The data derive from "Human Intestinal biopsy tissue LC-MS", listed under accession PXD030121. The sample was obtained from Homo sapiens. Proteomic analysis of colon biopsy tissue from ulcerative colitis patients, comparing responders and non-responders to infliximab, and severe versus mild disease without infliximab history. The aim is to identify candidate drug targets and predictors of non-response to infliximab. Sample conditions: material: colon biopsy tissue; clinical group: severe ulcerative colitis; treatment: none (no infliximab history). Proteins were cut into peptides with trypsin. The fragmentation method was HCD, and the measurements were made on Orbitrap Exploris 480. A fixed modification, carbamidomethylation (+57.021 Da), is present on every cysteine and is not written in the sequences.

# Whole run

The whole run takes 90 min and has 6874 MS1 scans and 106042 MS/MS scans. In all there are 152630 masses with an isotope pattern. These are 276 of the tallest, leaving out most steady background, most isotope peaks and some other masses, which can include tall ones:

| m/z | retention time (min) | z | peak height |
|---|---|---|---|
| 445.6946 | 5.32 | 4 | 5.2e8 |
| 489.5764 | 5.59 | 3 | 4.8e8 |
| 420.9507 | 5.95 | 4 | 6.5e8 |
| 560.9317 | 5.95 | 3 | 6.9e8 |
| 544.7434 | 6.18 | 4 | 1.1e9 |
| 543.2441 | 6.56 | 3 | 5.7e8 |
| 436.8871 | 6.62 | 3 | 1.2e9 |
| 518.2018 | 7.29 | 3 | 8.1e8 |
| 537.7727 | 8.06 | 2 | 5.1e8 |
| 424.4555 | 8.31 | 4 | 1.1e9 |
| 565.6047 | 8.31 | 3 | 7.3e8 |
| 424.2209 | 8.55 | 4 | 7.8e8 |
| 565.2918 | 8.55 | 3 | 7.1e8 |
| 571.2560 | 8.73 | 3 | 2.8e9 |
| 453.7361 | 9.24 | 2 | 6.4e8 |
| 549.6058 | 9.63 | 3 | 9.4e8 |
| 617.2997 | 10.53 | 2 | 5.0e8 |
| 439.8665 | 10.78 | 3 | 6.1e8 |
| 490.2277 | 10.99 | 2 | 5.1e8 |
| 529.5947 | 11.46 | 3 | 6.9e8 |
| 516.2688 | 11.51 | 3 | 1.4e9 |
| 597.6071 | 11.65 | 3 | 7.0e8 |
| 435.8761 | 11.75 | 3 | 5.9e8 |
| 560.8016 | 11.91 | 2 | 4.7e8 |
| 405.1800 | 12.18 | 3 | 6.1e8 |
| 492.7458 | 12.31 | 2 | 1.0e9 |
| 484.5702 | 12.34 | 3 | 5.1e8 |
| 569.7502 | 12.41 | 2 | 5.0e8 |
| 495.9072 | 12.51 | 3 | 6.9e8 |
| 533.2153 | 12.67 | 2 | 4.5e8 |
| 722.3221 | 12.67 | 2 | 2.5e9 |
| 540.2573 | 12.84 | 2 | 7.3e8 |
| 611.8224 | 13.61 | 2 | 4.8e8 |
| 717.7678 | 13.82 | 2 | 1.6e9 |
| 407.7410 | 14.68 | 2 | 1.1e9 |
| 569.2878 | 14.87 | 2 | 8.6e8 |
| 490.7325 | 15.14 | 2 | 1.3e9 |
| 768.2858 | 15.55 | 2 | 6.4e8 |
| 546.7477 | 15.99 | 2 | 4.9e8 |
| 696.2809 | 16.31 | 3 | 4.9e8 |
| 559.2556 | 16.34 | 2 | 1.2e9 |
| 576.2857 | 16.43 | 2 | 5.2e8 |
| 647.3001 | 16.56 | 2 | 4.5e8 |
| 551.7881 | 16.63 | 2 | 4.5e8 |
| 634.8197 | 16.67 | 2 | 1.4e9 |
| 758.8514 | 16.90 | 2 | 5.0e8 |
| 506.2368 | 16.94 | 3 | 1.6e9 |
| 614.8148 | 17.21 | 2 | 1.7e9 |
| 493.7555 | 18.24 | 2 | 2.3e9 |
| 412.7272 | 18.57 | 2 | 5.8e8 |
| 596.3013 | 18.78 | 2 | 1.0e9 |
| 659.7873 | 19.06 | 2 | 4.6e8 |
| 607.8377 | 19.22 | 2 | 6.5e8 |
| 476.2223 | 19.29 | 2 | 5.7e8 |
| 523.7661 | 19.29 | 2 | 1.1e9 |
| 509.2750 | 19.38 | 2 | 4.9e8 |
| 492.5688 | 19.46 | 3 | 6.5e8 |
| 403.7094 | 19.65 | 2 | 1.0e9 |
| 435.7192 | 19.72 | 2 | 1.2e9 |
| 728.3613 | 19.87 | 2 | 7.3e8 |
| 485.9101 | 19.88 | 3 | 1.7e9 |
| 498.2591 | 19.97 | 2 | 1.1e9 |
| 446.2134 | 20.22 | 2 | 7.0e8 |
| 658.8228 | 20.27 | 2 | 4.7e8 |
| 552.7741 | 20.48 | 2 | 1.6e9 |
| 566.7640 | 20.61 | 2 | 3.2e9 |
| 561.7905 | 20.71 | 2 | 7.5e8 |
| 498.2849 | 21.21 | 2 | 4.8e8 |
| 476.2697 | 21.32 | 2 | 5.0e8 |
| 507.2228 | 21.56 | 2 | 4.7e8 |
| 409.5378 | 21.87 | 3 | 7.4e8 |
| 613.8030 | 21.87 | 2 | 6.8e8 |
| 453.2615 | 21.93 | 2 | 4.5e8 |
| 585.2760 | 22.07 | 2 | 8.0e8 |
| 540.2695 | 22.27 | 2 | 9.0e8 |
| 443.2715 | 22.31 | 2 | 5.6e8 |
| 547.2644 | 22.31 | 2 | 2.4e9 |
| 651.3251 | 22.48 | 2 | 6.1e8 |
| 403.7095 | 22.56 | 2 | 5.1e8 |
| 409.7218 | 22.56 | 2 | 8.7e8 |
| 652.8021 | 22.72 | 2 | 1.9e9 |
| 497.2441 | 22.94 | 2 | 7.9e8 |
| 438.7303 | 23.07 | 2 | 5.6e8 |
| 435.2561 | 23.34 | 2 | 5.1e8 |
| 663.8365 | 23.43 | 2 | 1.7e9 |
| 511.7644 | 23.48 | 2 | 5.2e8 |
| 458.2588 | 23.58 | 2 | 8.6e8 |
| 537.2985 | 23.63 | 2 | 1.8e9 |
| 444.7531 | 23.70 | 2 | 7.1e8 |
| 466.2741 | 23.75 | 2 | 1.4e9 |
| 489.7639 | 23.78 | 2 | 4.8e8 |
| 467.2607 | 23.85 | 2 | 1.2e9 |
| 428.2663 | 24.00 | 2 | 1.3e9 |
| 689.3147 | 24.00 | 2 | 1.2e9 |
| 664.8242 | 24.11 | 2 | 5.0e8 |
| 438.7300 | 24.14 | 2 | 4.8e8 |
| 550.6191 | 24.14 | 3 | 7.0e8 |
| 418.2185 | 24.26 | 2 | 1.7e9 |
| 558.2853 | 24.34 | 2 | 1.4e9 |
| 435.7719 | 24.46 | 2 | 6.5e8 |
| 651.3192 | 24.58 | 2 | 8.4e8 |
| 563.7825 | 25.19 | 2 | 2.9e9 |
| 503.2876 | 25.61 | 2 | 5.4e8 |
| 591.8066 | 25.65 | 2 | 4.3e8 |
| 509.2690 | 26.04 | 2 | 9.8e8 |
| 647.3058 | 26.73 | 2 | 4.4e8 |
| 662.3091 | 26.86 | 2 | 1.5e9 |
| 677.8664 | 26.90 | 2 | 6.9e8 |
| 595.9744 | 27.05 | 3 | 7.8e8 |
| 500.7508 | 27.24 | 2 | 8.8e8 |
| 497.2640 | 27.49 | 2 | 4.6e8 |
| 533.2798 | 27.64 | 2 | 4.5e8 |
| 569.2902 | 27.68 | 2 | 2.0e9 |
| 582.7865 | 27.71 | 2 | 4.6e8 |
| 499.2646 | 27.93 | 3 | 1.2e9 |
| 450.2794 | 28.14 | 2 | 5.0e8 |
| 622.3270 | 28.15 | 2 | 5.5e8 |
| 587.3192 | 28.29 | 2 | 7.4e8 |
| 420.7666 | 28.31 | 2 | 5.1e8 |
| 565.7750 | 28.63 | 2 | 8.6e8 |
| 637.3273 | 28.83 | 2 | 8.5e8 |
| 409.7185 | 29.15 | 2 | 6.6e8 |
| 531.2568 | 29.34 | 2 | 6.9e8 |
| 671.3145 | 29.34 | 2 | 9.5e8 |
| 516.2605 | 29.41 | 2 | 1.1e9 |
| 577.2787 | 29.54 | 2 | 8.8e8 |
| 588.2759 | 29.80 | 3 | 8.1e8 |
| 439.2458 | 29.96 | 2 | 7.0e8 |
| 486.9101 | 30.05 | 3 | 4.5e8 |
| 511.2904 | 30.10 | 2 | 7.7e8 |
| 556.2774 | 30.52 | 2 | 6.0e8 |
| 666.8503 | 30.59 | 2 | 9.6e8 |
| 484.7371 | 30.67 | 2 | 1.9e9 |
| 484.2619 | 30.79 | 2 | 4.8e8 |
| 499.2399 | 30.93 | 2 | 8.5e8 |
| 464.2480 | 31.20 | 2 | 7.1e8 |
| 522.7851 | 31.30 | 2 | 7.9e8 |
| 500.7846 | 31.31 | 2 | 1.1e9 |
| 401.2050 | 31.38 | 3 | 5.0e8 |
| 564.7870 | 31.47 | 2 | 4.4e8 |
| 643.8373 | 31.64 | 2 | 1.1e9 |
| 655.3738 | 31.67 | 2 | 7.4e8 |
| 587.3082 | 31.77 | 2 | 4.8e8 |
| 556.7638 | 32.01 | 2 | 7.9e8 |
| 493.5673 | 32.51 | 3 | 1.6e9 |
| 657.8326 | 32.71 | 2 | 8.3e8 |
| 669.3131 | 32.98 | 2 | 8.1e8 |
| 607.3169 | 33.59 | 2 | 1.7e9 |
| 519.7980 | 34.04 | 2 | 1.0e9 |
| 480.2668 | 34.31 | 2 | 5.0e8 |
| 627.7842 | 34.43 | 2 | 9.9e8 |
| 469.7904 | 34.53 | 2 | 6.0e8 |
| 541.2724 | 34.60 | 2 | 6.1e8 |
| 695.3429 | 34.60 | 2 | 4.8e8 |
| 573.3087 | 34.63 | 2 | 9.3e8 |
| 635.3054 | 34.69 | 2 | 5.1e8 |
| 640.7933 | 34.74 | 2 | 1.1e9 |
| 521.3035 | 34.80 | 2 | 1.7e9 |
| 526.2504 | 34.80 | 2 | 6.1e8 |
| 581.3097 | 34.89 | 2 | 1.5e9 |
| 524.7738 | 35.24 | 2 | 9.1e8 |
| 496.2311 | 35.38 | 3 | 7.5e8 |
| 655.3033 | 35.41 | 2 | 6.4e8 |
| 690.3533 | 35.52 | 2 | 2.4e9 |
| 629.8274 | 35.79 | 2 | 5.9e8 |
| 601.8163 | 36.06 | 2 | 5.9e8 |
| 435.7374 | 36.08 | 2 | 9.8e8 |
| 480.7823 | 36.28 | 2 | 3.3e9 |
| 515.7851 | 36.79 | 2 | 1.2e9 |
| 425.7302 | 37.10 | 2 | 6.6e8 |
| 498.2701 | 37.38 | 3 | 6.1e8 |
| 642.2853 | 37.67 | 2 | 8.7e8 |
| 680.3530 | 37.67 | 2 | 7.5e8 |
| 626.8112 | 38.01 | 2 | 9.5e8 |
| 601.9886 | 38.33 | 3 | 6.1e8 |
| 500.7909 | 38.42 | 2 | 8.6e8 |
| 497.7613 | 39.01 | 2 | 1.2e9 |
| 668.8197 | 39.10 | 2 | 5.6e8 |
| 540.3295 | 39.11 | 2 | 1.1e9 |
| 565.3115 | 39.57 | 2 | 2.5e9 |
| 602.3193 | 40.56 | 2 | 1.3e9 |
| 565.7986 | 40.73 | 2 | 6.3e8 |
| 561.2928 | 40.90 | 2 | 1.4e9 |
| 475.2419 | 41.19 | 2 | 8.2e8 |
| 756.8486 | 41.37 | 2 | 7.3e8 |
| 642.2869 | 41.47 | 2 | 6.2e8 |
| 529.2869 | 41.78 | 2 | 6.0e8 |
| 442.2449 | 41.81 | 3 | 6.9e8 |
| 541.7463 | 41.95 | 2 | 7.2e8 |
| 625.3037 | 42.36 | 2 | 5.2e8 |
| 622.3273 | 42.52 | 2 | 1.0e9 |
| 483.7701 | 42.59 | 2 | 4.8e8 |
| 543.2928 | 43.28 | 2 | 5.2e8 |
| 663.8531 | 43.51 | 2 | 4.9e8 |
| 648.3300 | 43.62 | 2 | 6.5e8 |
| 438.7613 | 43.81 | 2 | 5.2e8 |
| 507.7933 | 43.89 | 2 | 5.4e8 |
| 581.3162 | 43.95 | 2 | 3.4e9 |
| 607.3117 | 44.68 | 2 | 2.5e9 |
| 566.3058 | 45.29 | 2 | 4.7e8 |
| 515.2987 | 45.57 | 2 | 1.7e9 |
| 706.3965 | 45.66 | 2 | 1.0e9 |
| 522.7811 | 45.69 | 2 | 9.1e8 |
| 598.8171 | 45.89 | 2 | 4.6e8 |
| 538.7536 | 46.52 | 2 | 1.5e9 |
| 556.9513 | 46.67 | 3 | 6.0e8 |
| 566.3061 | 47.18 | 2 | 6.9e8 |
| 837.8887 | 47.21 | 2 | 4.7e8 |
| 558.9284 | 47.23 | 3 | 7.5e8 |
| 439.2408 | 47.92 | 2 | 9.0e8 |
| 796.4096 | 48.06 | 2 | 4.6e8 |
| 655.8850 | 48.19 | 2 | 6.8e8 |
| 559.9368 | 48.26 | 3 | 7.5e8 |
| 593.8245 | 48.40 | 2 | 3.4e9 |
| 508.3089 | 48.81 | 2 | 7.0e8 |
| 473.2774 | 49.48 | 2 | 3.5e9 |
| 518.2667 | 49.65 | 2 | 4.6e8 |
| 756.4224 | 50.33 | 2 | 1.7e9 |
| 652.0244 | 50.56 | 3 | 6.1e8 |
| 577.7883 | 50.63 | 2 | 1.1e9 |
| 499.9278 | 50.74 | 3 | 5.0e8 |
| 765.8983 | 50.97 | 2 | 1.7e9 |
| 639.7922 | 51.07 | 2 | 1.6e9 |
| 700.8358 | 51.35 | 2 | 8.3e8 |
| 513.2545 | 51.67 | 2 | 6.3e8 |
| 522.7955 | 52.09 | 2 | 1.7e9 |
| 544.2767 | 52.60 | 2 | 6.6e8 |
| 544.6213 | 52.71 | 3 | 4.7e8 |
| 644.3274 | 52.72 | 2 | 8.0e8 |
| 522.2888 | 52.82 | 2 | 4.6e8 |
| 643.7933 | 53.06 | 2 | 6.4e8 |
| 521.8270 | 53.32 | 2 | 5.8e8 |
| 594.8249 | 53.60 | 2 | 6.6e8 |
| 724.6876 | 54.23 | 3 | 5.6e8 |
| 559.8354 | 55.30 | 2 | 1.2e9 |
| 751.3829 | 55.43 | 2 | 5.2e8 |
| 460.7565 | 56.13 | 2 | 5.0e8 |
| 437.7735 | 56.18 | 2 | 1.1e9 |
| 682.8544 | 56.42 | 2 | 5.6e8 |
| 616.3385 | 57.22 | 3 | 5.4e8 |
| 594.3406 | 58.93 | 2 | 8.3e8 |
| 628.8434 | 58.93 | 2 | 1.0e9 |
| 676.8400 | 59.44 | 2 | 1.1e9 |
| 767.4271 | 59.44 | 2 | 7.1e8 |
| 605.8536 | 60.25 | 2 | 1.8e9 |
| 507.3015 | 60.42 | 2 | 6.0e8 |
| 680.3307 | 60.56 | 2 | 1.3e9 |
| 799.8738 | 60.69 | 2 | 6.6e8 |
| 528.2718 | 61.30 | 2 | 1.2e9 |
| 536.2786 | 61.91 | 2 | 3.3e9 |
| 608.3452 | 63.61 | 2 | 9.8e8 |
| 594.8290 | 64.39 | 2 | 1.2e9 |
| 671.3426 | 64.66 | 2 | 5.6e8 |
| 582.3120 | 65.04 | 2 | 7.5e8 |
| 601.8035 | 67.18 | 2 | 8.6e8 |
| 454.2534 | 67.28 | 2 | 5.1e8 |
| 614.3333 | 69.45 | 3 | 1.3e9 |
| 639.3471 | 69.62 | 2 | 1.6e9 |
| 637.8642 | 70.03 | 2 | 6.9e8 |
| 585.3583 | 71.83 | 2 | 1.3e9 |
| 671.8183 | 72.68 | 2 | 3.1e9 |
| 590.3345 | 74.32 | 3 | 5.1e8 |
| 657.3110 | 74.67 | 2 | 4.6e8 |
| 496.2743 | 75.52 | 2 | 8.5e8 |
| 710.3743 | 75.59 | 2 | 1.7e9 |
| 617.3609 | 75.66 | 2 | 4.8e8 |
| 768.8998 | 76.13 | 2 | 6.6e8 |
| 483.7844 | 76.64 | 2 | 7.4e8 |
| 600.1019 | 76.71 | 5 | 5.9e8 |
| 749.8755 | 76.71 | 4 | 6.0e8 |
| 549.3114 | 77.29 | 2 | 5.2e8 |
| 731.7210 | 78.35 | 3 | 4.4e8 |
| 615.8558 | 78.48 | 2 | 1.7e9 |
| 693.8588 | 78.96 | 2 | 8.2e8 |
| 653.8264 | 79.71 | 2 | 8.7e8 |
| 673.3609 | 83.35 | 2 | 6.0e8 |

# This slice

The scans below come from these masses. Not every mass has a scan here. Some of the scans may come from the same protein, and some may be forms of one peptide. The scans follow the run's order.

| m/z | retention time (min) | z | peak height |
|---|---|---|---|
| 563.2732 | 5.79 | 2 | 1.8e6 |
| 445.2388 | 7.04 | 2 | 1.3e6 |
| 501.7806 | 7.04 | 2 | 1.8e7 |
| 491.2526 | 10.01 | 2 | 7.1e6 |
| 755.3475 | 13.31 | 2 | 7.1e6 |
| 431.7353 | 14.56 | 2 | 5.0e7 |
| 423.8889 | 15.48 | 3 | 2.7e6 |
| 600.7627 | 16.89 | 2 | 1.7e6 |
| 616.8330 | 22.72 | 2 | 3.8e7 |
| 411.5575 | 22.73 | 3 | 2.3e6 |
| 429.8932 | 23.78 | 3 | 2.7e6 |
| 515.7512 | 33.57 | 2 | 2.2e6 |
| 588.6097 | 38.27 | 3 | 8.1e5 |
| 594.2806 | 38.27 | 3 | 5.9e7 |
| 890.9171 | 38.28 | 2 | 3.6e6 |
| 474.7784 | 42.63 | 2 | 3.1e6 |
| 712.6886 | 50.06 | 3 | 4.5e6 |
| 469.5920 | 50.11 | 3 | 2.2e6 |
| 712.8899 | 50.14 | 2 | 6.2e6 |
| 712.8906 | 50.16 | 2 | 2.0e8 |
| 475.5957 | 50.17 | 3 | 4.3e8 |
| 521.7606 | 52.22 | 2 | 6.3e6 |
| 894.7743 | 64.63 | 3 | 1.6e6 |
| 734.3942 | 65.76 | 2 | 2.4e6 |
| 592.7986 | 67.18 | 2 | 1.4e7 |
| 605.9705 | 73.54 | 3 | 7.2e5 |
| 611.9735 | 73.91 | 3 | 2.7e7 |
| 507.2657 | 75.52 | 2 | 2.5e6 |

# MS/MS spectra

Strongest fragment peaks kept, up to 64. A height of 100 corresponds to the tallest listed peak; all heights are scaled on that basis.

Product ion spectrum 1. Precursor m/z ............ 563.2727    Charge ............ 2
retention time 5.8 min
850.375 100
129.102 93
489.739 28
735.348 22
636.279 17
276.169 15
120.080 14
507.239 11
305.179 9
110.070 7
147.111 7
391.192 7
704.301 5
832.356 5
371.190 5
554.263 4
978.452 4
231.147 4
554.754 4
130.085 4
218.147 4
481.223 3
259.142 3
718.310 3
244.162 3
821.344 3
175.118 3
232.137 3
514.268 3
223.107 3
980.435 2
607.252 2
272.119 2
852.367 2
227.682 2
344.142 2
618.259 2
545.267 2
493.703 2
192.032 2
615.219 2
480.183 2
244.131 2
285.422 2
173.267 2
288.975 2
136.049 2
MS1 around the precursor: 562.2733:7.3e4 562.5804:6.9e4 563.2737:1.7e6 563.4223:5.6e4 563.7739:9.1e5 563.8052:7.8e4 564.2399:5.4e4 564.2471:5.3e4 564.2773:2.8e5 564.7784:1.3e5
Fragment ions: y_8 (850.375), y_1-H2O (129.102), y_9++ (489.739), y_7 (735.348), y_6 (636.279), b_2 (276.169), imm F (120.080), y_5 (507.239), y_3 (305.179), y_1 (147.111), b_3 (391.192), y_8-H2O (832.356), prec-H2O++ (554.263), y_9 (978.452), prec-NH3++ (554.754), y_1-NH3 (130.085), y_2 (218.147), b_2-NH3 (259.142), y_7-NH3 (718.310), int DVE (344.142), y_6-H2O (618.259)
Top hit: FKDVESDSAK
Reliability: 0.99
Next best: none

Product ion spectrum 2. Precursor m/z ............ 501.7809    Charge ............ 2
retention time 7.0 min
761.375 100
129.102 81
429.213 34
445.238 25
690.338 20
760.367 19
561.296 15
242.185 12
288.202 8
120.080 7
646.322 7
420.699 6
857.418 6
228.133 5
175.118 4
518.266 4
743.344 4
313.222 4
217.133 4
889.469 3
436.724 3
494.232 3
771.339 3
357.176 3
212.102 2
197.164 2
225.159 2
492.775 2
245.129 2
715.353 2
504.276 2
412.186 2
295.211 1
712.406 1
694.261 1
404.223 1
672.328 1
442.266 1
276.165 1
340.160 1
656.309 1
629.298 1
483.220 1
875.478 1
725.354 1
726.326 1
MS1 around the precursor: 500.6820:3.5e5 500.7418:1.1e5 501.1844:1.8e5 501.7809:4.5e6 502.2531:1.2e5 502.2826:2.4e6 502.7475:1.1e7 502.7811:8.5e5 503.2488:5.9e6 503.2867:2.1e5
Fragment ions: y_7 (761.375), y_8++ (445.238), y_6 (690.338), y_5 (561.296), b_2 (242.185), y_2 (288.202), y_1 (175.118), b_3 (313.222), y_8 (889.469), y_8-NH3++ (436.724), b_2-NH3 (225.159), prec-H2O++ (492.775), b_7 (715.353), y_4 (504.276), b_3-H2O (295.211), y_6-H2O (672.328), b_4 (442.266)
Top hit: LKAEGSEIR
Reliability: 0.99
Next best: none
Probably mixed in: FPNQNQTR (2+, m/z 502.75): b_2 (245.129), y_2 (276.165), y_3 (404.223), y_4 (518.266), y_5 (646.322), y_6 (760.367), y_7 (857.418)

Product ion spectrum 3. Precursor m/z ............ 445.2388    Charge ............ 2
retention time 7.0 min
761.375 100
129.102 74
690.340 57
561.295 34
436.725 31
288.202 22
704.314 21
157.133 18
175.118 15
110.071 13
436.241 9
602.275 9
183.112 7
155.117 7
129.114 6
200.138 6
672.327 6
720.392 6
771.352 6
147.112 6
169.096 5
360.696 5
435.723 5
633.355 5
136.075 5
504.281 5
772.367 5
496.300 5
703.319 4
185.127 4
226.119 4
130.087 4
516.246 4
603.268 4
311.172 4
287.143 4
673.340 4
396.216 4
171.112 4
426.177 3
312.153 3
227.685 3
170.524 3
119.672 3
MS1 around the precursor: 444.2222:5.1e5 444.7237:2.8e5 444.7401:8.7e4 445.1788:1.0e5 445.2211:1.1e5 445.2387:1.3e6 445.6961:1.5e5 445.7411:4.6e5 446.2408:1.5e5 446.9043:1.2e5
Against scan 2, this peptide measures about 113.08 Da lighter. The two peak together, so the shorter may have broken off the longer in the ion source. Shared peaks include scan 2's y_1, y_2, y_4, y_5, y_6 and y_7. Shifted by that mass: that scan's b_3 to 200.138 (b_2 here), b_7 to 602.275 (b_6 here).
Fragment ions: y_7 (761.375), y_6 (690.340), y_5 (561.295), prec-NH3++ (436.725), y_2 (288.202), y_1 (175.118), b_6 (602.275), b_2-NH3 (183.112), imm R (129.114), b_2 (200.138), y_6-H2O (672.327), y_4 (504.281), b_3-H2O (311.172), b_3-NH3 (312.153)
Top hit: KAEGSEIR
Reliability: 0.99
Next best: none

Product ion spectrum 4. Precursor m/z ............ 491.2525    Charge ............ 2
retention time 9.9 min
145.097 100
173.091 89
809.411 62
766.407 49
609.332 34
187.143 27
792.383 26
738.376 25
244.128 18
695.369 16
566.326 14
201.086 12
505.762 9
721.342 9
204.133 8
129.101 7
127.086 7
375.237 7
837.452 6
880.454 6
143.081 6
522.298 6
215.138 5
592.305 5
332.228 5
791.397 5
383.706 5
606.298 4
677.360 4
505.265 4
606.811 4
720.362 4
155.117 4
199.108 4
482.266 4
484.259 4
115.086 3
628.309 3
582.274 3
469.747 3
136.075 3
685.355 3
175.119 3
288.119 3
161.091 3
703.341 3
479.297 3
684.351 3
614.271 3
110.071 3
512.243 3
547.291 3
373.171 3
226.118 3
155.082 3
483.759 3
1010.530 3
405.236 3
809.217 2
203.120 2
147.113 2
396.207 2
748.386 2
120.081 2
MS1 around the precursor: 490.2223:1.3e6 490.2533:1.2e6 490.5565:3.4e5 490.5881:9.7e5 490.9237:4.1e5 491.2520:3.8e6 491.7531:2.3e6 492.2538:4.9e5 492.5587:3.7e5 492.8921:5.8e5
Fragment ions: a_2 (145.097), b_2 (173.091), y_7 (809.411), y_5 (609.332), y_7-NH3 (792.383), y_6 (738.376), b_3 (244.128), int AE (201.086), y_6-NH3 (721.342), y_2 (204.133), y_1-H2O (129.101), y_3 (375.237), y_8 (880.454), int AA (143.081), y_4 (522.298), y_5-NH3 (592.305), y_7-H2O (791.397), y_6-H2O (720.362), int AA-CO (115.086), int AES (288.119), b_4 (373.171), b_3-H2O (226.118), b_2-H2O (155.082), y_1 (147.113), y_7-H2O++ (396.207), imm F (120.081)
Top hit: TAAESFK[Carbamyl]GK
Reliability: 0.90
Next best: none

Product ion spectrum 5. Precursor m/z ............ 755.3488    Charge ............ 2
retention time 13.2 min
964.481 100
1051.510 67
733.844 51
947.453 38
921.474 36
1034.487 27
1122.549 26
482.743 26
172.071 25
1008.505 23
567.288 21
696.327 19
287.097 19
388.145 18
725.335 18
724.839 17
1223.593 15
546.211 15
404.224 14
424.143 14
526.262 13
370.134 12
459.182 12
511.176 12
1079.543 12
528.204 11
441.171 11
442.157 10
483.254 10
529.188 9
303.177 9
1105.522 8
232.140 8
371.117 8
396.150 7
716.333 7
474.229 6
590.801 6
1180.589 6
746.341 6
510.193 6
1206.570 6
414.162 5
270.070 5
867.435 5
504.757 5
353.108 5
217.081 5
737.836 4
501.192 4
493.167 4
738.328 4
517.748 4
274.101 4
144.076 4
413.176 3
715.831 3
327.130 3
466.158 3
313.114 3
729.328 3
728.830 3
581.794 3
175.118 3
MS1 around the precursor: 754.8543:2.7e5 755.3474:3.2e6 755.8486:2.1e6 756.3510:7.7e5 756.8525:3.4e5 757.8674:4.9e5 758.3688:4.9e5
Fragment ions: y_8 (964.481), y_9 (1051.510), y_8-NH3 (947.453), y_9-NH3 (1034.487), y_10 (1122.549), y_8++ (482.743), b_2 (172.071), y_5 (567.288), y_6 (696.327), b_3 (287.097), b_4 (388.145), y_11 (1223.593), b_6 (546.211), y_4 (404.224), y_9++ (526.262), b_4-H2O (370.134), b_5 (459.182), b_6-H2O (528.204), b_5-H2O (441.171), b_5-NH3 (442.157), b_6-NH3 (529.188), y_3 (303.177), y_10-NH3 (1105.522), y_2 (232.140), b_4-NH3 (371.117), y_8-NH3++ (474.229), prec-H2O++ (746.341), y_11-NH3 (1206.570), b_3-NH3 (270.070), y_7 (867.435), int DT (217.081), y_9-NH3++ (517.748), int GDT (274.101), a_2 (144.076), y_1 (175.118)
Top hit: NGDTASPK[Carbamyl]EYTAGR
Reliability: 0.90
Next best: none

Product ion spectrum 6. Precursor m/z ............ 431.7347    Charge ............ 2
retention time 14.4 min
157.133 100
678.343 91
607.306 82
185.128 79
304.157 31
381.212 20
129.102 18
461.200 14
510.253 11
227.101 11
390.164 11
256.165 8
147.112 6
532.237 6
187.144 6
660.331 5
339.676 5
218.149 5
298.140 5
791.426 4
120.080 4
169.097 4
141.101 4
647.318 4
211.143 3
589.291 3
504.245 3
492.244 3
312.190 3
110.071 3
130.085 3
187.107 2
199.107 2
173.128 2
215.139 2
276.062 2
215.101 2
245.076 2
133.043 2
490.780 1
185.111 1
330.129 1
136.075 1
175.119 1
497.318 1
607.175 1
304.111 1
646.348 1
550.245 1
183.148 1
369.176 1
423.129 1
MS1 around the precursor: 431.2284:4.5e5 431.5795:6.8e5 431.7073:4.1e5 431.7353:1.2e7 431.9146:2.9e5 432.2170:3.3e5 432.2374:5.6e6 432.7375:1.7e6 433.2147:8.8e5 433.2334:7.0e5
Fragment ions: a_2 (157.133), y_6 (678.343), y_5 (607.306), b_2 (185.128), y_5++ (304.157), y_3 (381.212), y_1-H2O (129.102), int APEY (461.200), y_4 (510.253), int PE (227.101), int PEY (390.164), b_3 (256.165), y_1 (147.112), y_6-H2O (660.331), y_6++ (339.676), y_2 (218.149), int APE (298.140), y_7 (791.426), int AP (169.097), int AP-CO (141.101), y_5-H2O (589.291), y_4-H2O (492.244), y_1-NH3 (130.085), int PE-CO (199.107), imm Y (136.075)
Top hit: ALAPEYAK
Reliability: 0.99
Next best: none

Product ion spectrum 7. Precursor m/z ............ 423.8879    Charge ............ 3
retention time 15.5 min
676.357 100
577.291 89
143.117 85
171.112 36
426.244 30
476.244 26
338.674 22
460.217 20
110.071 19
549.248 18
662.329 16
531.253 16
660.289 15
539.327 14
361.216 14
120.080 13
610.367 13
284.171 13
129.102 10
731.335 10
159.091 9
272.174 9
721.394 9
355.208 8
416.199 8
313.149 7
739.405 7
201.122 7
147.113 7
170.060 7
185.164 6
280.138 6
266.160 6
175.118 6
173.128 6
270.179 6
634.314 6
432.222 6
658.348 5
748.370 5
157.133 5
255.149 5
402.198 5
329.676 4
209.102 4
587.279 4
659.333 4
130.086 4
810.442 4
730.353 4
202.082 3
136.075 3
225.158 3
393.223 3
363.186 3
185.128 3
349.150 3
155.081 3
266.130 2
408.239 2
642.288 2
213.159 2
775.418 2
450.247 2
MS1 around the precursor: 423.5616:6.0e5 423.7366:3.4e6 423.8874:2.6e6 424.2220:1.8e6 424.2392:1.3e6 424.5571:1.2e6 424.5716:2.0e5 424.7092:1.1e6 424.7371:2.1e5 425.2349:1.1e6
Fragment ions: y_4 (426.244), b_4 (460.217), imm H (110.071), b_5 (531.253), b_6 (660.289), y_5 (539.327), imm F (120.080), y_6 (610.367), y_2 (284.171), y_1-H2O (129.102), b_7 (731.335), y_7-H2O (721.394), y_3 (355.208), b_3 (313.149), y_7 (739.405), y_1 (147.113), int AAH (280.138), y_2-H2O (266.160), a_4 (432.222), y_1-NH3 (130.086), y_8 (810.442), int LAAH (393.223), b_5++ (266.130), b_6-H2O (642.288)
Top hit: KSN[Ammonia-loss]FAEALAAHK
Reliability: 0.70
Next best: none of these (0.30)

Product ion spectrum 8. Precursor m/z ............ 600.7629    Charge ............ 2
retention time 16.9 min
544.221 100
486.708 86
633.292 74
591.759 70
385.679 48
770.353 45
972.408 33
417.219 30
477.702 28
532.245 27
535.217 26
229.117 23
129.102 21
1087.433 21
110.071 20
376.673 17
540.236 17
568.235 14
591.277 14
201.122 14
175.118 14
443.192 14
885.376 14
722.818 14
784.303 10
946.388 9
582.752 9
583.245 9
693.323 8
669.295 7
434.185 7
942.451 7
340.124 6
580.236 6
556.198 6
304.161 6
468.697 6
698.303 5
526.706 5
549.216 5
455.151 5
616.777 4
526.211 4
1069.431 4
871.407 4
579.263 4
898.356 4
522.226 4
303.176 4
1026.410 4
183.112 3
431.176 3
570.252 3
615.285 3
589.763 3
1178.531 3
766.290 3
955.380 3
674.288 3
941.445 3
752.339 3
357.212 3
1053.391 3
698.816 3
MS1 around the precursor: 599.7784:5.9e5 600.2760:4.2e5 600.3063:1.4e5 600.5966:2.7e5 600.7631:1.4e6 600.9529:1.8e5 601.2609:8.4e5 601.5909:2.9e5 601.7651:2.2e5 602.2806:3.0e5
Fragment ions: y_9++ (544.221), y_8++ (486.708), y_5 (633.292), prec-H2O++ (591.759), y_6++ (385.679), y_6 (770.353), y_8 (972.408), y_3 (417.219), y_8-H2O++ (477.702), y_4 (532.245), y_9-H2O++ (535.217), b_2 (229.117), y_9 (1087.433), imm H (110.071), y_6-H2O++ (376.673), a_5 (540.236), b_5 (568.235), a_2 (201.122), y_1 (175.118), y_7++ (443.192), y_7 (885.376), b_7 (784.303), y_7-H2O++ (434.185), int SDH (340.124), int DSDH (455.151), y_9-H2O (1069.431), b_8 (898.356), y_2 (303.176), b_9 (1026.410), b_4 (431.176), y_5-H2O (615.285), b_7-H2O (766.290), y_8-NH3 (955.380), y_6-H2O (752.339)
Top hit: IDSDHTDNQR
Reliability: 0.99
Next best: none

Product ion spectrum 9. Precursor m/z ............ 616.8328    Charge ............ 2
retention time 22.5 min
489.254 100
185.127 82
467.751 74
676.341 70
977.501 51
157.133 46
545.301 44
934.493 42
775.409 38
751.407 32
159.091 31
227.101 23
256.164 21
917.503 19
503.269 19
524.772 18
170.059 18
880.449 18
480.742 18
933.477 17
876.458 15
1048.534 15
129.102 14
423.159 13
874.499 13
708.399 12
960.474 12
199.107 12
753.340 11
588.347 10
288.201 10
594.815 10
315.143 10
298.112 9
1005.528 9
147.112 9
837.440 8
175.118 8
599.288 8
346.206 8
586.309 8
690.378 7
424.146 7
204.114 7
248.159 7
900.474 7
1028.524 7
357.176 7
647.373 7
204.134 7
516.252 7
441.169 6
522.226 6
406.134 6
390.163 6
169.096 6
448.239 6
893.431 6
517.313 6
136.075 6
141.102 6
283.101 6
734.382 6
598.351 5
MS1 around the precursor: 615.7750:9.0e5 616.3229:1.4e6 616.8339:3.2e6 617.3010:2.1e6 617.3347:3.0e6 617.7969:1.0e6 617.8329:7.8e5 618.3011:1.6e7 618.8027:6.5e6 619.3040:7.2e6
Compared with scan 6, this peptide measures about 370.20 Da heavier. Shared peaks include scan 6's b_2, b_3 and y_1. Shifted by that mass, divided by the ion's charge: scan 6's y_2 to 588.347 (y_6 here), y_3 to 751.407 (y_7 here), y_4 to 880.449 (y_8 here), y_5 to 977.501 (y_9 here), y_5++ to 489.254 (y_9++ here).
Fragment ions: y_9++ (489.254), b_2 (185.127), y_9 (977.501), a_2 (157.133), y_7 (751.407), int PE (227.101), b_3 (256.164), y_10++ (524.772), y_8 (880.449), y_9-NH3++ (480.742), y_10 (1048.534), y_1-H2O (129.102), y_9-NH3 (960.474), int PE-CO (199.107), y_6 (588.347), y_1 (147.112), y_4 (346.206), y_2 (204.134), int PEY (390.163), int AP (169.096), imm Y (136.075), int AP-CO (141.102), y_7-NH3 (734.382)
Top hit: ALAPEYAK[Carbamyl]AAGK
Reliability: 0.90
Next best: none

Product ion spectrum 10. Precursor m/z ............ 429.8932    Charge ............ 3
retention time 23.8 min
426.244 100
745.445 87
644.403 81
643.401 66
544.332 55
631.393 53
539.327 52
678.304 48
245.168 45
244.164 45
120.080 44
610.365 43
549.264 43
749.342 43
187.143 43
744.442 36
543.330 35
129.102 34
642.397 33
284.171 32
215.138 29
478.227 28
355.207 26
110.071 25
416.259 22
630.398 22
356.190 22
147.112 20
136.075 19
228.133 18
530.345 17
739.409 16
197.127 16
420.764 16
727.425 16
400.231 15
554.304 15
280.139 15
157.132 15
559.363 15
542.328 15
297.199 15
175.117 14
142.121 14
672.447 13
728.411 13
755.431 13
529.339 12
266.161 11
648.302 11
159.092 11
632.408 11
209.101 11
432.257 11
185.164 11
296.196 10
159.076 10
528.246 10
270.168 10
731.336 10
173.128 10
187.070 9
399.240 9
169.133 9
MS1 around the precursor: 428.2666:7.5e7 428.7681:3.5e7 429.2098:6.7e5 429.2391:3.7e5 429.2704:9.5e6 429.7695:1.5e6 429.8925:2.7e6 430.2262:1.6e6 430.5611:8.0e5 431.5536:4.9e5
Fragment ions: y_4 (426.244), y_5 (539.327), b_6 (678.304), imm F (120.080), y_6 (610.365), b_5 (549.264), b_7 (749.342), y_1-H2O (129.102), y_2 (284.171), b_4 (478.227), y_3 (355.207), imm H (110.071), y_1 (147.112), y_7 (739.409), int AAH (280.139), y_2-H2O (266.161), y_5++ (270.168), b_7-H2O (731.336)
Top hit: KSN[Deamidated]FAEALAAHK
Reliability: 0.95
Next best: none

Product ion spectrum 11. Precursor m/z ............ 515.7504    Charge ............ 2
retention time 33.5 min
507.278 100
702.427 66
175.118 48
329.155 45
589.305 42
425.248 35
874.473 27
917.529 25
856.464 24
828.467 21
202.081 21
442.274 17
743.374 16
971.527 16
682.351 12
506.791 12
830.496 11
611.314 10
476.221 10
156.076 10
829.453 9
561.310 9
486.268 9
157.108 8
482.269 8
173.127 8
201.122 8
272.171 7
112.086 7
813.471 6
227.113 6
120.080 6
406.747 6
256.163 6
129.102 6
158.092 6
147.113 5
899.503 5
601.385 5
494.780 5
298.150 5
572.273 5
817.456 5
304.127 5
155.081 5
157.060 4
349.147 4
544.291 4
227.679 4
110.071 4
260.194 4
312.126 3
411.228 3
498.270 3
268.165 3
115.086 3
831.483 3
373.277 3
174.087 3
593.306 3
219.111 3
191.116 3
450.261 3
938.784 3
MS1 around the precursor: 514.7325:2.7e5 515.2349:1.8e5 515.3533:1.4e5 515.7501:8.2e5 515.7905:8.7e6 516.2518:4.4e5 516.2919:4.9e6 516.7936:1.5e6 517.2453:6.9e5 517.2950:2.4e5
Fragment ions: b_2 (202.081), y_7 (682.351), y_6 (611.314), y_1 (156.076), y_5 (482.269), y_2 (227.113), imm F (120.080), y_3 (298.150), b_3 (349.147), imm H (110.071), y_4 (411.228), a_2 (174.087), y_6-H2O (593.306)
Top hit: SNFAEALAAH
Reliability: 0.90
Next best: none

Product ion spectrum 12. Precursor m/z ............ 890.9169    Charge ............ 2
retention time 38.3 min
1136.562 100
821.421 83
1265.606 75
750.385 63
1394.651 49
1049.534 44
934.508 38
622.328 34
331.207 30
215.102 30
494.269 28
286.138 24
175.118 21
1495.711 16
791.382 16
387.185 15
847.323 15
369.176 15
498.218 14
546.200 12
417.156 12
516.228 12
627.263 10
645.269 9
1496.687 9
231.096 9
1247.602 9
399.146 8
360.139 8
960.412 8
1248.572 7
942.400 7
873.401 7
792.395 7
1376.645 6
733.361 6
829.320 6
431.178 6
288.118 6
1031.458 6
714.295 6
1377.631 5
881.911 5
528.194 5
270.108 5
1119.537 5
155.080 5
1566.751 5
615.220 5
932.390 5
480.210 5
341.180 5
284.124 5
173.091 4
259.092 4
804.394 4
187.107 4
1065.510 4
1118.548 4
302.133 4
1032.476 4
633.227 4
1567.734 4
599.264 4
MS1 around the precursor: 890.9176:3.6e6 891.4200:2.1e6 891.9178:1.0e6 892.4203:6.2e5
Fragment ions: y_10 (1136.562), y_7 (821.421), y_11 (1265.606), y_6 (750.385), y_12 (1394.651), y_9 (1049.534), y_8 (934.508), y_5 (622.328), y_3 (331.207), b_2 (215.102), y_4 (494.269), b_3 (286.138), y_1 (175.118), b_4 (387.185), b_8 (847.323), b_4-H2O (369.176), b_5-H2O (498.218), int DATE (417.156), b_5 (516.228), b_6-H2O (627.263), b_6 (645.269), int TE (231.096), y_11-H2O (1247.602), int TEE (360.139), b_9 (960.412), y_11-NH3 (1248.572), b_9-H2O (942.400), y_12-H2O (1376.645), y_6-NH3 (733.361), b_8-H2O (829.320), int ATEE (431.178), int DAT (288.118), b_10 (1031.458), b_7-H2O (714.295), y_12-NH3 (1377.631), prec-H2O++ (881.911), int DAT-H2O (270.108), y_10-NH3 (1119.537), int AT-H2O (155.080), int ATE-H2O (284.124), int AT (173.091), int EE (259.092), y_7-NH3 (804.394), a_2 (187.107), y_10-H2O (1118.548), int ATE (302.133)
Top hit: VDATEESDLAQQYGVR
Reliability: 0.99
Next best: none

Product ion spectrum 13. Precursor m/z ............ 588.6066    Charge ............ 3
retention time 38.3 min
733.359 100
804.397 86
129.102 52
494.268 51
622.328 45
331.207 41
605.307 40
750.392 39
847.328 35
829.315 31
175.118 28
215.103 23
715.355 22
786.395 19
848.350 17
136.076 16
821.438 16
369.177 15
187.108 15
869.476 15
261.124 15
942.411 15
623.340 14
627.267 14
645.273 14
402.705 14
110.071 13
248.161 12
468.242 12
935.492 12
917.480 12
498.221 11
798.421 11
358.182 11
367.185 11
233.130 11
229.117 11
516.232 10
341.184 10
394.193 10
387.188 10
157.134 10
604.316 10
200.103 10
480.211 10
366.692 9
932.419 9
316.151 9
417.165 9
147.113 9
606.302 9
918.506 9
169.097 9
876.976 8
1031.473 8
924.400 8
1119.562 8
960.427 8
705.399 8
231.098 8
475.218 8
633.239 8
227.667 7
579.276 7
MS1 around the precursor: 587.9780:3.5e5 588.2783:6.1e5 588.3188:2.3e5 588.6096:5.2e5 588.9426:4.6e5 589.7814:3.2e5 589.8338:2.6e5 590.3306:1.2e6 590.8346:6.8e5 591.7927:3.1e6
Relative to scan 12, the neutral mass is about 17.02 Da lighter. Shared peaks include scan 12's b_6, b_8, b_9, b_10, y_1, y_3, y_4 and y_5. Shifted by that mass: that scan's y_6 to 733.359, y_7 to 804.397, y_8 to 917.480, y_10 to 1119.562.
Fragment ions: y_6 (733.359), y_7 (804.397), y_4 (494.268), y_5 (622.328), y_3 (331.207), y_5-NH3 (605.307), b_8 (847.328), b_8-H2O (829.315), y_1 (175.118), b_2 (215.103), imm Y (136.076), b_4-H2O (369.177), a_2 (187.108), b_9-H2O (942.411), b_6-H2O (627.267), b_6 (645.273), y_7++ (402.705), y_8 (917.480), b_5-H2O (498.221), y_6++ (367.185), int DL (229.117), b_5 (516.232), y_7-NH3++ (394.193), b_4 (387.188), a_9 (932.419), int SDL (316.151), int DATE (417.165), b_10 (1031.473), y_10 (1119.562), b_9 (960.427), int TE (231.098)
Top hit: VDATEESDLAQ[Ammonia-loss]QYGVR
Reliability: 0.70
Next best: none of these (0.30)

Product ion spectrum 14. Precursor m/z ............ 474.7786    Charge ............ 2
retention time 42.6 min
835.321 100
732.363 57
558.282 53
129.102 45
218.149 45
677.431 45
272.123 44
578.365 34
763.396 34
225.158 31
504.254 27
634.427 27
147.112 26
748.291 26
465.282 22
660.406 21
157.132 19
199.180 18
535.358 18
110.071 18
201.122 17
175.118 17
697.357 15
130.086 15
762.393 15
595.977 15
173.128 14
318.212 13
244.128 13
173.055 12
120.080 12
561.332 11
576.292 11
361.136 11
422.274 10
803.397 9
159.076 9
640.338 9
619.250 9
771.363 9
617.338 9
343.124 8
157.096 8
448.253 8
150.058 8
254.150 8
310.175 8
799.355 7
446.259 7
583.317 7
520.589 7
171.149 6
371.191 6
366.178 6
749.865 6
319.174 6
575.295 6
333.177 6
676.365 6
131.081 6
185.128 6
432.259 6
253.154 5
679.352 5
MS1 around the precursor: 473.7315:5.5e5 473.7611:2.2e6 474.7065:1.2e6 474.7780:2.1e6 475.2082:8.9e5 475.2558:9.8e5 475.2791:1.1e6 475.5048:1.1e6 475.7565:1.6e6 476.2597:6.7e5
Fragment ions: y_1-H2O (129.102), y_5 (677.431), b_3 (272.123), y_4 (578.365), y_1 (147.112), y_3 (465.282), y_5-NH3 (660.406), y_1-NH3 (130.086), y_2 (318.212), a_3 (244.128), b_2 (173.055), imm F (120.080), y_4-NH3 (561.332), y_3-NH3 (448.253), b_4 (371.191), int LFK[Carbamyl] (432.259)
Top hit: DGVVLFK[Carbamyl]K
Reliability: 0.90
Next best: none

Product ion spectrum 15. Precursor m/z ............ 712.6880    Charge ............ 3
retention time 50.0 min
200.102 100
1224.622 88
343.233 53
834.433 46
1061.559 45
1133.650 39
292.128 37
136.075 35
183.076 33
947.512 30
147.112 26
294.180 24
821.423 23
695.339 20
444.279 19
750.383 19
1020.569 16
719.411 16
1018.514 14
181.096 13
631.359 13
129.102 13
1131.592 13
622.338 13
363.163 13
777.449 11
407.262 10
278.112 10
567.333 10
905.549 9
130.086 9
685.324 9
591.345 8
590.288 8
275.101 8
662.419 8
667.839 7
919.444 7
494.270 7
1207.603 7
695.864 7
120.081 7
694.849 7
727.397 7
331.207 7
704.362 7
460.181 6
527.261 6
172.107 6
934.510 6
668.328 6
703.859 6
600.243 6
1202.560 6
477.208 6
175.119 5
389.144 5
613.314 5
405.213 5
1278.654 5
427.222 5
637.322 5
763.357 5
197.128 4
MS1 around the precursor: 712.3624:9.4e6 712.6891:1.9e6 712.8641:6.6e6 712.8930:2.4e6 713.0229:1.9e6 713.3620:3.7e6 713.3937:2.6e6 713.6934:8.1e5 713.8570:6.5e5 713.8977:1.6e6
Fragment ions: imm Y (136.075), y_7 (821.423), y_6 (750.383), y_5 (622.338), b_13-NH3++ (685.324), y_4 (494.270), y_3 (331.207), y_8 (934.510), b_11 (1202.560), y_1 (175.119), b_8-H2O++ (427.222)
Top hit: LAK[Carbamyl]VDATEESDLAQQYGVR
Reliability: 0.25
Next best: none of these (0.75)

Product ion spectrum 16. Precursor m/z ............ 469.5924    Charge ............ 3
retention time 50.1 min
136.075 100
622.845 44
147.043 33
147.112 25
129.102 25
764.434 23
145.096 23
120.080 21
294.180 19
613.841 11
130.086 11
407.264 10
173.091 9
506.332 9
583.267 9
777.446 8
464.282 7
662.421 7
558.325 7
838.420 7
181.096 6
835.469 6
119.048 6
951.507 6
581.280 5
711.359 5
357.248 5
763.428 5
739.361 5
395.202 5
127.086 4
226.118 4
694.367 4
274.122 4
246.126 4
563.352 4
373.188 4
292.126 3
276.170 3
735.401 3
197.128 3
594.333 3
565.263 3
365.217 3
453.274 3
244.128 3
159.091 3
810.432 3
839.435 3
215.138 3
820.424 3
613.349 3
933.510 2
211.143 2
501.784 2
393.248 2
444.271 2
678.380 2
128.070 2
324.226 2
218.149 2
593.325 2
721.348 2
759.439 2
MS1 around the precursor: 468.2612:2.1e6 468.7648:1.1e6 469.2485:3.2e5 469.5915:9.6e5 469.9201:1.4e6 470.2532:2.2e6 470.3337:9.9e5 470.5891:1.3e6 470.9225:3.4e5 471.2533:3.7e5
Fragment ions: imm Y (136.075), y_1 (147.112), y_1-H2O (129.102), imm F (120.080), y_2 (294.180), y_11-NH3++ (613.841), y_1-NH3 (130.086), y_3 (407.264), y_4 (506.332), y_7 (777.446), y_6 (662.421), y_10++ (558.325), int D[Dehydrated]K (226.118), b_2 (292.126), y_2-H2O (276.170), y_8++ (453.274), int KD (244.128), y_11-H2O++ (613.349), y_9++ (501.784), y_8-H2O++ (444.271), y_7-H2O (759.439)
Top hit: YQLD[Dehydrated]KDGVVLFK
Reliability: 0.85
Next best: none of these (0.15)

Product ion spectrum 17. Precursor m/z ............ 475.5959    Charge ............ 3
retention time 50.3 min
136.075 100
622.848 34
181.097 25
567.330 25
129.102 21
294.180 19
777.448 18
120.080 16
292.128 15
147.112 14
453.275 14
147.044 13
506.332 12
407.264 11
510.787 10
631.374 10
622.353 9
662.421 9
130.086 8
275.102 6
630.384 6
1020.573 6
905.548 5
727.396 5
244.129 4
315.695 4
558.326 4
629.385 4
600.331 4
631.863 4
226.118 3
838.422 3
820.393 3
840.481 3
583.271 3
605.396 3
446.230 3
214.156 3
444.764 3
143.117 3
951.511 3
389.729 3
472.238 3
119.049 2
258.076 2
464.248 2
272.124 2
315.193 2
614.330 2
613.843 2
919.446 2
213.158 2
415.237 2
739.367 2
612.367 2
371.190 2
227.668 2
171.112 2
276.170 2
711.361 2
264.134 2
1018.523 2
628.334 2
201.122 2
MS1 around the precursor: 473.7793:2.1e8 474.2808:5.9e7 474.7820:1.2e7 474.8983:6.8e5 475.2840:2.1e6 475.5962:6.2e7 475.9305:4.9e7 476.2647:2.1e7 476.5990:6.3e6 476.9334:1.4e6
Compared with scan 16, this peptide measures about 18.01 Da heavier. Shared peaks include scan 16's b_2, y_1, y_2, y_3, y_4, y_6, y_7 and y_8++. Shifted by that mass, divided by the ion's charge: scan 16's y_9++ to 510.787, y_10++ to 567.330.
Fragment ions: imm Y (136.075), y_11-NH3++ (622.848), y_10++ (567.330), y_1-H2O (129.102), y_2 (294.180), y_7 (777.448), imm F (120.080), b_2 (292.128), y_1 (147.112), y_8++ (453.275), y_4 (506.332), y_3 (407.264), y_9++ (510.787), y_11-H2O++ (622.353), y_6 (662.421), y_1-NH3 (130.086), b_2-NH3 (275.102), y_9 (1020.573), y_8 (905.548), int DK (244.129), y_10-H2O++ (558.326), y_5 (605.396), y_8-NH3++ (444.764), int LDKD (472.238), int DGV (272.124), b_8 (919.446), int VL (213.158), int DGVV (371.190), y_2-H2O (276.170), a_2 (264.134), b_9 (1018.523)
Top hit: YQLDKDGVVLFK
Reliability: 0.99
Next best: none

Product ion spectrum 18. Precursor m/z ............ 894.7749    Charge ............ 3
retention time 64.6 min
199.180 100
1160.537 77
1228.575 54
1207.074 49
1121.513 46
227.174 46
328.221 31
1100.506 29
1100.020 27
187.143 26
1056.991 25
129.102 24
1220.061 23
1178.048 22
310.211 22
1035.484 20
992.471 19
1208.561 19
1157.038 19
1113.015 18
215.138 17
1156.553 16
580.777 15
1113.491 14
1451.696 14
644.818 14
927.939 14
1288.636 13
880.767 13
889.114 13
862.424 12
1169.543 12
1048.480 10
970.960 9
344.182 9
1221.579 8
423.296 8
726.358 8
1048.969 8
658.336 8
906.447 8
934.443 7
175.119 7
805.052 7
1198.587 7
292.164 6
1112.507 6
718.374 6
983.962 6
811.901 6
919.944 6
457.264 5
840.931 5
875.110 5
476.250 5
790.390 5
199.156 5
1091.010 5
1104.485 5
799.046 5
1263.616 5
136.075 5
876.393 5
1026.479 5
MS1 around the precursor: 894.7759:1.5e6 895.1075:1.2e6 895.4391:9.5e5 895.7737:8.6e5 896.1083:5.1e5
Fragment ions: a_2 (199.180), y_10 (1160.537), y_20++ (1228.575), y_18++ (1121.513), b_2 (227.174), b_3 (328.221), int IT-CO (187.143), y_17++ (1056.991), y_20-NH3++ (1220.061), y_19++ (1178.048), b_3-H2O (310.211), y_16++ (992.471), y_18-NH3++ (1113.015), int IT (215.138), y_10++ (580.777), y_12 (1451.696), y_11++ (644.818), y_15++ (927.939), y_11 (1288.636), prec-NH3+++ (889.114), y_14++ (862.424), y_19-NH3++ (1169.543), y_17-NH3++ (1048.480), int TLE (344.182), b_4-H2O (423.296), y_12++ (726.358), y_8 (934.443), y_1 (175.119), int YK (292.164), y_18-H2O++ (1112.507), y_6 (718.374), y_16-NH3++ (983.962), y_13++ (811.901), int ITLE (457.264), y_4 (476.250), imm Y (136.075)
Top hit: LITLEEEMTK[Carbamyl]YKPESEELTAER
Reliability: 0.85
Next best: none of these (0.15)

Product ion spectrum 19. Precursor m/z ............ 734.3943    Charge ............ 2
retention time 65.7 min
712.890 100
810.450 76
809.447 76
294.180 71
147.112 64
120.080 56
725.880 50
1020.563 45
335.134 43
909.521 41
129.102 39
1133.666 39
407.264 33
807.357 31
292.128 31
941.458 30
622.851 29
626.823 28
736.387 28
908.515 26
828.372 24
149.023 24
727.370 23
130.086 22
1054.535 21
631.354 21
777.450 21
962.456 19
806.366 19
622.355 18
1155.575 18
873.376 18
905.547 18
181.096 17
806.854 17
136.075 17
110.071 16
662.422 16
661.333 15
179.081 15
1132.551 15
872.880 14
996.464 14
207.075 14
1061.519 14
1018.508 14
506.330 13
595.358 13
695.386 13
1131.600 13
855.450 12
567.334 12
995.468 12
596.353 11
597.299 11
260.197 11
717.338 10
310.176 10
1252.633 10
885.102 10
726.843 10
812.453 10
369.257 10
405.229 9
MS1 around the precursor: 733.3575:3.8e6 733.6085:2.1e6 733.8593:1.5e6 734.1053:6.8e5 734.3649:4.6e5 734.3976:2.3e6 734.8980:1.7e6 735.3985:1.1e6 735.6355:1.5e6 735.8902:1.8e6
Compared with scan 17, the neutral mass is about 43.01 Da heavier. Shared peaks include scan 17's y_2, y_3, y_4, y_6, y_7, y_8, y_9 and y_10++. Moved by the same mass: scan 17's b_2 to 335.134, b_8 to 962.456, b_9 to 1061.519.
Fragment ions: y_2 (294.180), y_1 (147.112), imm F (120.080), prec-NH3++ (725.880), y_9 (1020.563), b_2 (335.134), y_1-H2O (129.102), y_10 (1133.666), y_3 (407.264), y_11-NH3++ (622.851), y_1-NH3 (130.086), y_11++ (631.354), y_7 (777.450), b_8 (962.456), b_6 (806.366), y_11-H2O++ (622.355), y_8 (905.547), imm Y (136.075), y_6 (662.422), b_11++ (661.333), a_1 (179.081), b_1 (207.075), b_9 (1061.519), y_4 (506.330), y_10++ (567.334)
Top hit: [Carbamyl]-YQLDKDGVVLFK
Reliability: 0.90
Next best: none

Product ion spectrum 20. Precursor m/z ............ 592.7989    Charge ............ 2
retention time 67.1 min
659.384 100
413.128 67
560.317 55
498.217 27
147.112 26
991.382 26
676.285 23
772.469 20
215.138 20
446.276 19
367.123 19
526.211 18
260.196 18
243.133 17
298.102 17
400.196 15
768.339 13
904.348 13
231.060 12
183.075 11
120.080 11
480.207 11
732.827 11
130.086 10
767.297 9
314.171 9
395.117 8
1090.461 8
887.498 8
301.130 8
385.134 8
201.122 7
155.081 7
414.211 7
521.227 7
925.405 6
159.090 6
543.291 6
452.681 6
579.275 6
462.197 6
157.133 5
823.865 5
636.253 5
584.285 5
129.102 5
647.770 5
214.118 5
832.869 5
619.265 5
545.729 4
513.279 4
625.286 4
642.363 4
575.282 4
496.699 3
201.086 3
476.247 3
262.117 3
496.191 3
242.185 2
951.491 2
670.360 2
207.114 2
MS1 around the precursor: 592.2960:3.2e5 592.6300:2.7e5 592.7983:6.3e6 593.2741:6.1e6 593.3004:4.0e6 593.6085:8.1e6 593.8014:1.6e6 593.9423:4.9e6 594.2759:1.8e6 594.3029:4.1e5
Fragment ions: y_5 (659.384), b_4 (413.128), y_4 (560.317), a_5 (498.217), y_1 (147.112), y_6 (772.469), y_3 (446.276), b_5 (526.211), y_2 (260.196), b_3 (298.102), int VNW (400.196), int DD (231.060), b_2 (183.075), y_1-NH3 (130.086), b_4-H2O (395.117), y_7 (887.498), int NW (301.130), a_4 (385.134), a_2 (155.081), int NWL (414.211), b_8 (925.405), imm W (159.090), y_4-NH3 (543.291), prec-NH3++ (584.285), y_1-H2O (129.102), int VN (214.118), int IVNW (513.279), b_6 (625.286), y_5-NH3 (642.363), y_2-H2O (242.185)
Top hit: [Glu->pyro-Glu]-EADDIVNWLK
Reliability: 0.75
Next best: none of these (0.25)

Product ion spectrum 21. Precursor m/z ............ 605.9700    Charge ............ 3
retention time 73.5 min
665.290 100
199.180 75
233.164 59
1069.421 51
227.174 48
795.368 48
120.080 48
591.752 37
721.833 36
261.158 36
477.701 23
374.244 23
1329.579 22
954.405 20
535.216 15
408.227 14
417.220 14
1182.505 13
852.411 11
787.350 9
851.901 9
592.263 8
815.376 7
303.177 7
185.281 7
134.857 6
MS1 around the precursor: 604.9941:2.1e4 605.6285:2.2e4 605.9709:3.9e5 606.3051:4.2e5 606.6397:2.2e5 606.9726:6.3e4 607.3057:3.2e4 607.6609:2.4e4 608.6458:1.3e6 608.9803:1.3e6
Fragment ions: y_11++ (665.290), a_2 (199.180), int LF-CO (233.164), y_9 (1069.421), b_2 (227.174), y_13++ (795.368), imm F (120.080), y_10++ (591.752), y_12++ (721.833), int LF (261.158), y_8++ (477.701), b_3 (374.244), y_11 (1329.579), y_8 (954.405), y_9++ (535.216), int FIF (408.227), y_3 (417.220), y_10 (1182.505), y_14++ (851.901), y_2 (303.177)
Top hit: ILFIFIDSD[Dehydrated]HTDNQR
Reliability: 0.25
Next best: ILFIFIDSDHT[Dehydrated]DNQR (0.25); ILFIFIDSDHTD[Dehydrated]NQR (0.20); ILFIFIDS[Dehydrated]DHTDNQR (0.20)
Too few site-determining ions to place the modification firmly.

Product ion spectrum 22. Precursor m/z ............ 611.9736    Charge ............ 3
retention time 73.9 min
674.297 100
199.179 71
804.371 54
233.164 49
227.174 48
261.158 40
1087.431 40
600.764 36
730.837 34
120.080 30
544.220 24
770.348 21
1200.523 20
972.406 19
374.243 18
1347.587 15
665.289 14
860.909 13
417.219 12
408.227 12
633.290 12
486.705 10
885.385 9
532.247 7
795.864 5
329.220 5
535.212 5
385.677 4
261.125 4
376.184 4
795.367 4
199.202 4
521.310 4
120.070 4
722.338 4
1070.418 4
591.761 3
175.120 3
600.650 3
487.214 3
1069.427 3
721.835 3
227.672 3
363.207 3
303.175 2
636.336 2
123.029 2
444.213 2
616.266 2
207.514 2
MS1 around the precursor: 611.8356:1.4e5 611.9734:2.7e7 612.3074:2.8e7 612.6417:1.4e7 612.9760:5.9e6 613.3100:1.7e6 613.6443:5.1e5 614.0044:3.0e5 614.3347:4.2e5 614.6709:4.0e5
Compared with scan 8, this peptide measures about 633.39 Da heavier. Shared peaks include that scan's y_5, y_6, y_6++, y_7, y_8, y_8++, y_9 and y_9++.
Fragment ions: y_11++ (674.297), a_2 (199.179), y_13++ (804.371), int LF-CO (233.164), b_2 (227.174), int LF (261.158), y_9 (1087.431), y_10++ (600.764), y_12++ (730.837), imm F (120.080), y_9++ (544.220), y_6 (770.348), y_10 (1200.523), y_8 (972.406), b_3 (374.243), y_11 (1347.587), y_11-H2O++ (665.289), y_14++ (860.909), y_3 (417.219), int FIF (408.227), y_5 (633.290), y_8++ (486.705), y_7 (885.385), y_4 (532.247), y_13-NH3++ (795.864), y_9-H2O++ (535.212), y_6++ (385.677), int FID (376.184), y_13-H2O++ (795.367), int LFIF (521.310), y_12-H2O++ isotope (722.338), y_9-NH3 (1070.418), y_10-H2O++ (591.761), y_1 (175.120), y_9-H2O (1069.427), y_12-H2O++ (721.835), y_2 (303.175), y_5-NH3 (616.266)
Top hit: ILFIFIDSDHTDNQR
Reliability: 0.99
Next best: none

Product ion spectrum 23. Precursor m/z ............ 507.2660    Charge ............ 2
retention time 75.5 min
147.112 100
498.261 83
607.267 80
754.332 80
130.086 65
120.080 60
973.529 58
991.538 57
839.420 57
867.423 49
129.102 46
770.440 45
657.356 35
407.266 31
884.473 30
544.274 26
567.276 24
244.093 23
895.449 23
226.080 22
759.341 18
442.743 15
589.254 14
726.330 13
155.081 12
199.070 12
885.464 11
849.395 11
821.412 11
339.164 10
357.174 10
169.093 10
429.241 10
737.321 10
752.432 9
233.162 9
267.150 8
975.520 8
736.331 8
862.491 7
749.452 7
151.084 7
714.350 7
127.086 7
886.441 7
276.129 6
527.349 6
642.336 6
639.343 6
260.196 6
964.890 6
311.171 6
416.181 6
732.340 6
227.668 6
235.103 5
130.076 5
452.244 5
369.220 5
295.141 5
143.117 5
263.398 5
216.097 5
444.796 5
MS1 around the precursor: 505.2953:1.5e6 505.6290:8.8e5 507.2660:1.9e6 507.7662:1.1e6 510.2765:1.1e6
Fragment ions: y_1 (147.112), prec-H2O++ (498.261), b_5 (607.267), b_6 (754.332), y_1-NH3 (130.086), imm F (120.080), a_7 (839.420), b_7 (867.423), y_1-H2O (129.102), y_6 (770.440), y_5 (657.356), y_3 (407.266), y_7 (884.473), y_4 (544.274), b_2 (244.093), b_2-H2O (226.080), y_7++ (442.743), b_5-H2O (589.254), b_7-H2O (849.395), b_3-H2O (339.164), b_3 (357.174), b_6-NH3 (737.321), y_6-H2O (752.432), b_6-H2O (736.331), y_5-H2O (639.343), y_2 (260.196), b_4-H2O (452.244), a_2 (216.097)
Top hit: ENLLDFIK and a sodium ion in place of a proton (+21.982 Da), position not fixed by the fragments
Reliability: 0.90
Next best: none

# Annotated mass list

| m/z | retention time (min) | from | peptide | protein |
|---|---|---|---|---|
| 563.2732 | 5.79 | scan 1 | FKDVESDSAK | P4HB |
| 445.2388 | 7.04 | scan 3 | KAEGSEIR | P4HB |
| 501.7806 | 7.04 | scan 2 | LKAEGSEIR | P4HB |
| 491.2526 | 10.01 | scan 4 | TAAESFK[Carbamyl]GK | P4HB |
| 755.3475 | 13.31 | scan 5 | NGDTASPK[Carbamyl]EYTAGR | P4HB |
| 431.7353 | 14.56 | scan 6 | ALAPEYAK | P4HB |
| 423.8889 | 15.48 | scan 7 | KSN[Ammonia-loss]FAEALAAHK (uncertain) | P4HB, if the peptide is right |
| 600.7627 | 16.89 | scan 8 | IDSDHTDNQR | P4HB |
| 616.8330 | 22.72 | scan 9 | ALAPEYAK[Carbamyl]AAGK | P4HB |
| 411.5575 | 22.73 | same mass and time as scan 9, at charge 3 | ALAPEYAK[Carbamyl]AAGK | P4HB |
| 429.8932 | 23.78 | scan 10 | KSN[Deamidated]FAEALAAHK | P4HB |
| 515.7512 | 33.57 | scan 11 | SNFAEALAAH | P4HB |
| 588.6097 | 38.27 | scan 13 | VDATEESDLAQ[Ammonia-loss]QYGVR (uncertain) | P4HB, if the peptide is right |
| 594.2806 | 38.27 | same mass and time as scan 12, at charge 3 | VDATEESDLAQQYGVR | P4HB |
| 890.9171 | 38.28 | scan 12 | VDATEESDLAQQYGVR | P4HB |
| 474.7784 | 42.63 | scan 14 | DGVVLFK[Carbamyl]K | P4HB |
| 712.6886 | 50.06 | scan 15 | LAK[Carbamyl]VDATEESDLAQQYGVR (only a guess) | P4HB, if the peptide is right |
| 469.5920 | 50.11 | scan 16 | YQLD[Dehydrated]KDGVVLFK | P4HB |
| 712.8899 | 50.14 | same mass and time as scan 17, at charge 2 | YQLDKDGVVLFK | P4HB |
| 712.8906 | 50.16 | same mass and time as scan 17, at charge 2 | YQLDKDGVVLFK | P4HB |
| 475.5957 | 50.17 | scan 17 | YQLDKDGVVLFK | P4HB |
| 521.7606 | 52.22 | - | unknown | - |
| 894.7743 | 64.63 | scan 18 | LITLEEEMTK[Carbamyl]YKPESEELTAER | P4HB |
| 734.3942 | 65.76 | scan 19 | [Carbamyl]-YQLDKDGVVLFK | P4HB |
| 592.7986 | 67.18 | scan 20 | [Glu->pyro-Glu]-EADDIVNWLK (uncertain) | P4HB, if the peptide is right |
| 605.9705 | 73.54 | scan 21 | ILFIFIDSD[Dehydrated]HTDNQR (site uncertain) | P4HB |
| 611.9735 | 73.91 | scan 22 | ILFIFIDSDHTDNQR | P4HB |
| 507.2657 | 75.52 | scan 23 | ENLLDFIK and a sodium ion in place of a proton (+21.982 Da), position not fixed by the fragments | P4HB |

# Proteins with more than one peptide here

- Scans 1, 2, 3, 4, 5, 6, 8, 9, 10, 11, 12, 14, 16, 17, 18, 19, 21, 22 and 23: 16 peptides of Protein disulfide-isomerase (P4HB, P07237). These scans cover residues 31-42, 58-78, 82-97, 107-120, 161-170, 196-208, 223-230, 277-300 and 317-338 of its 508 residues. Scans 7, 13, 15 and 20 may belong here too.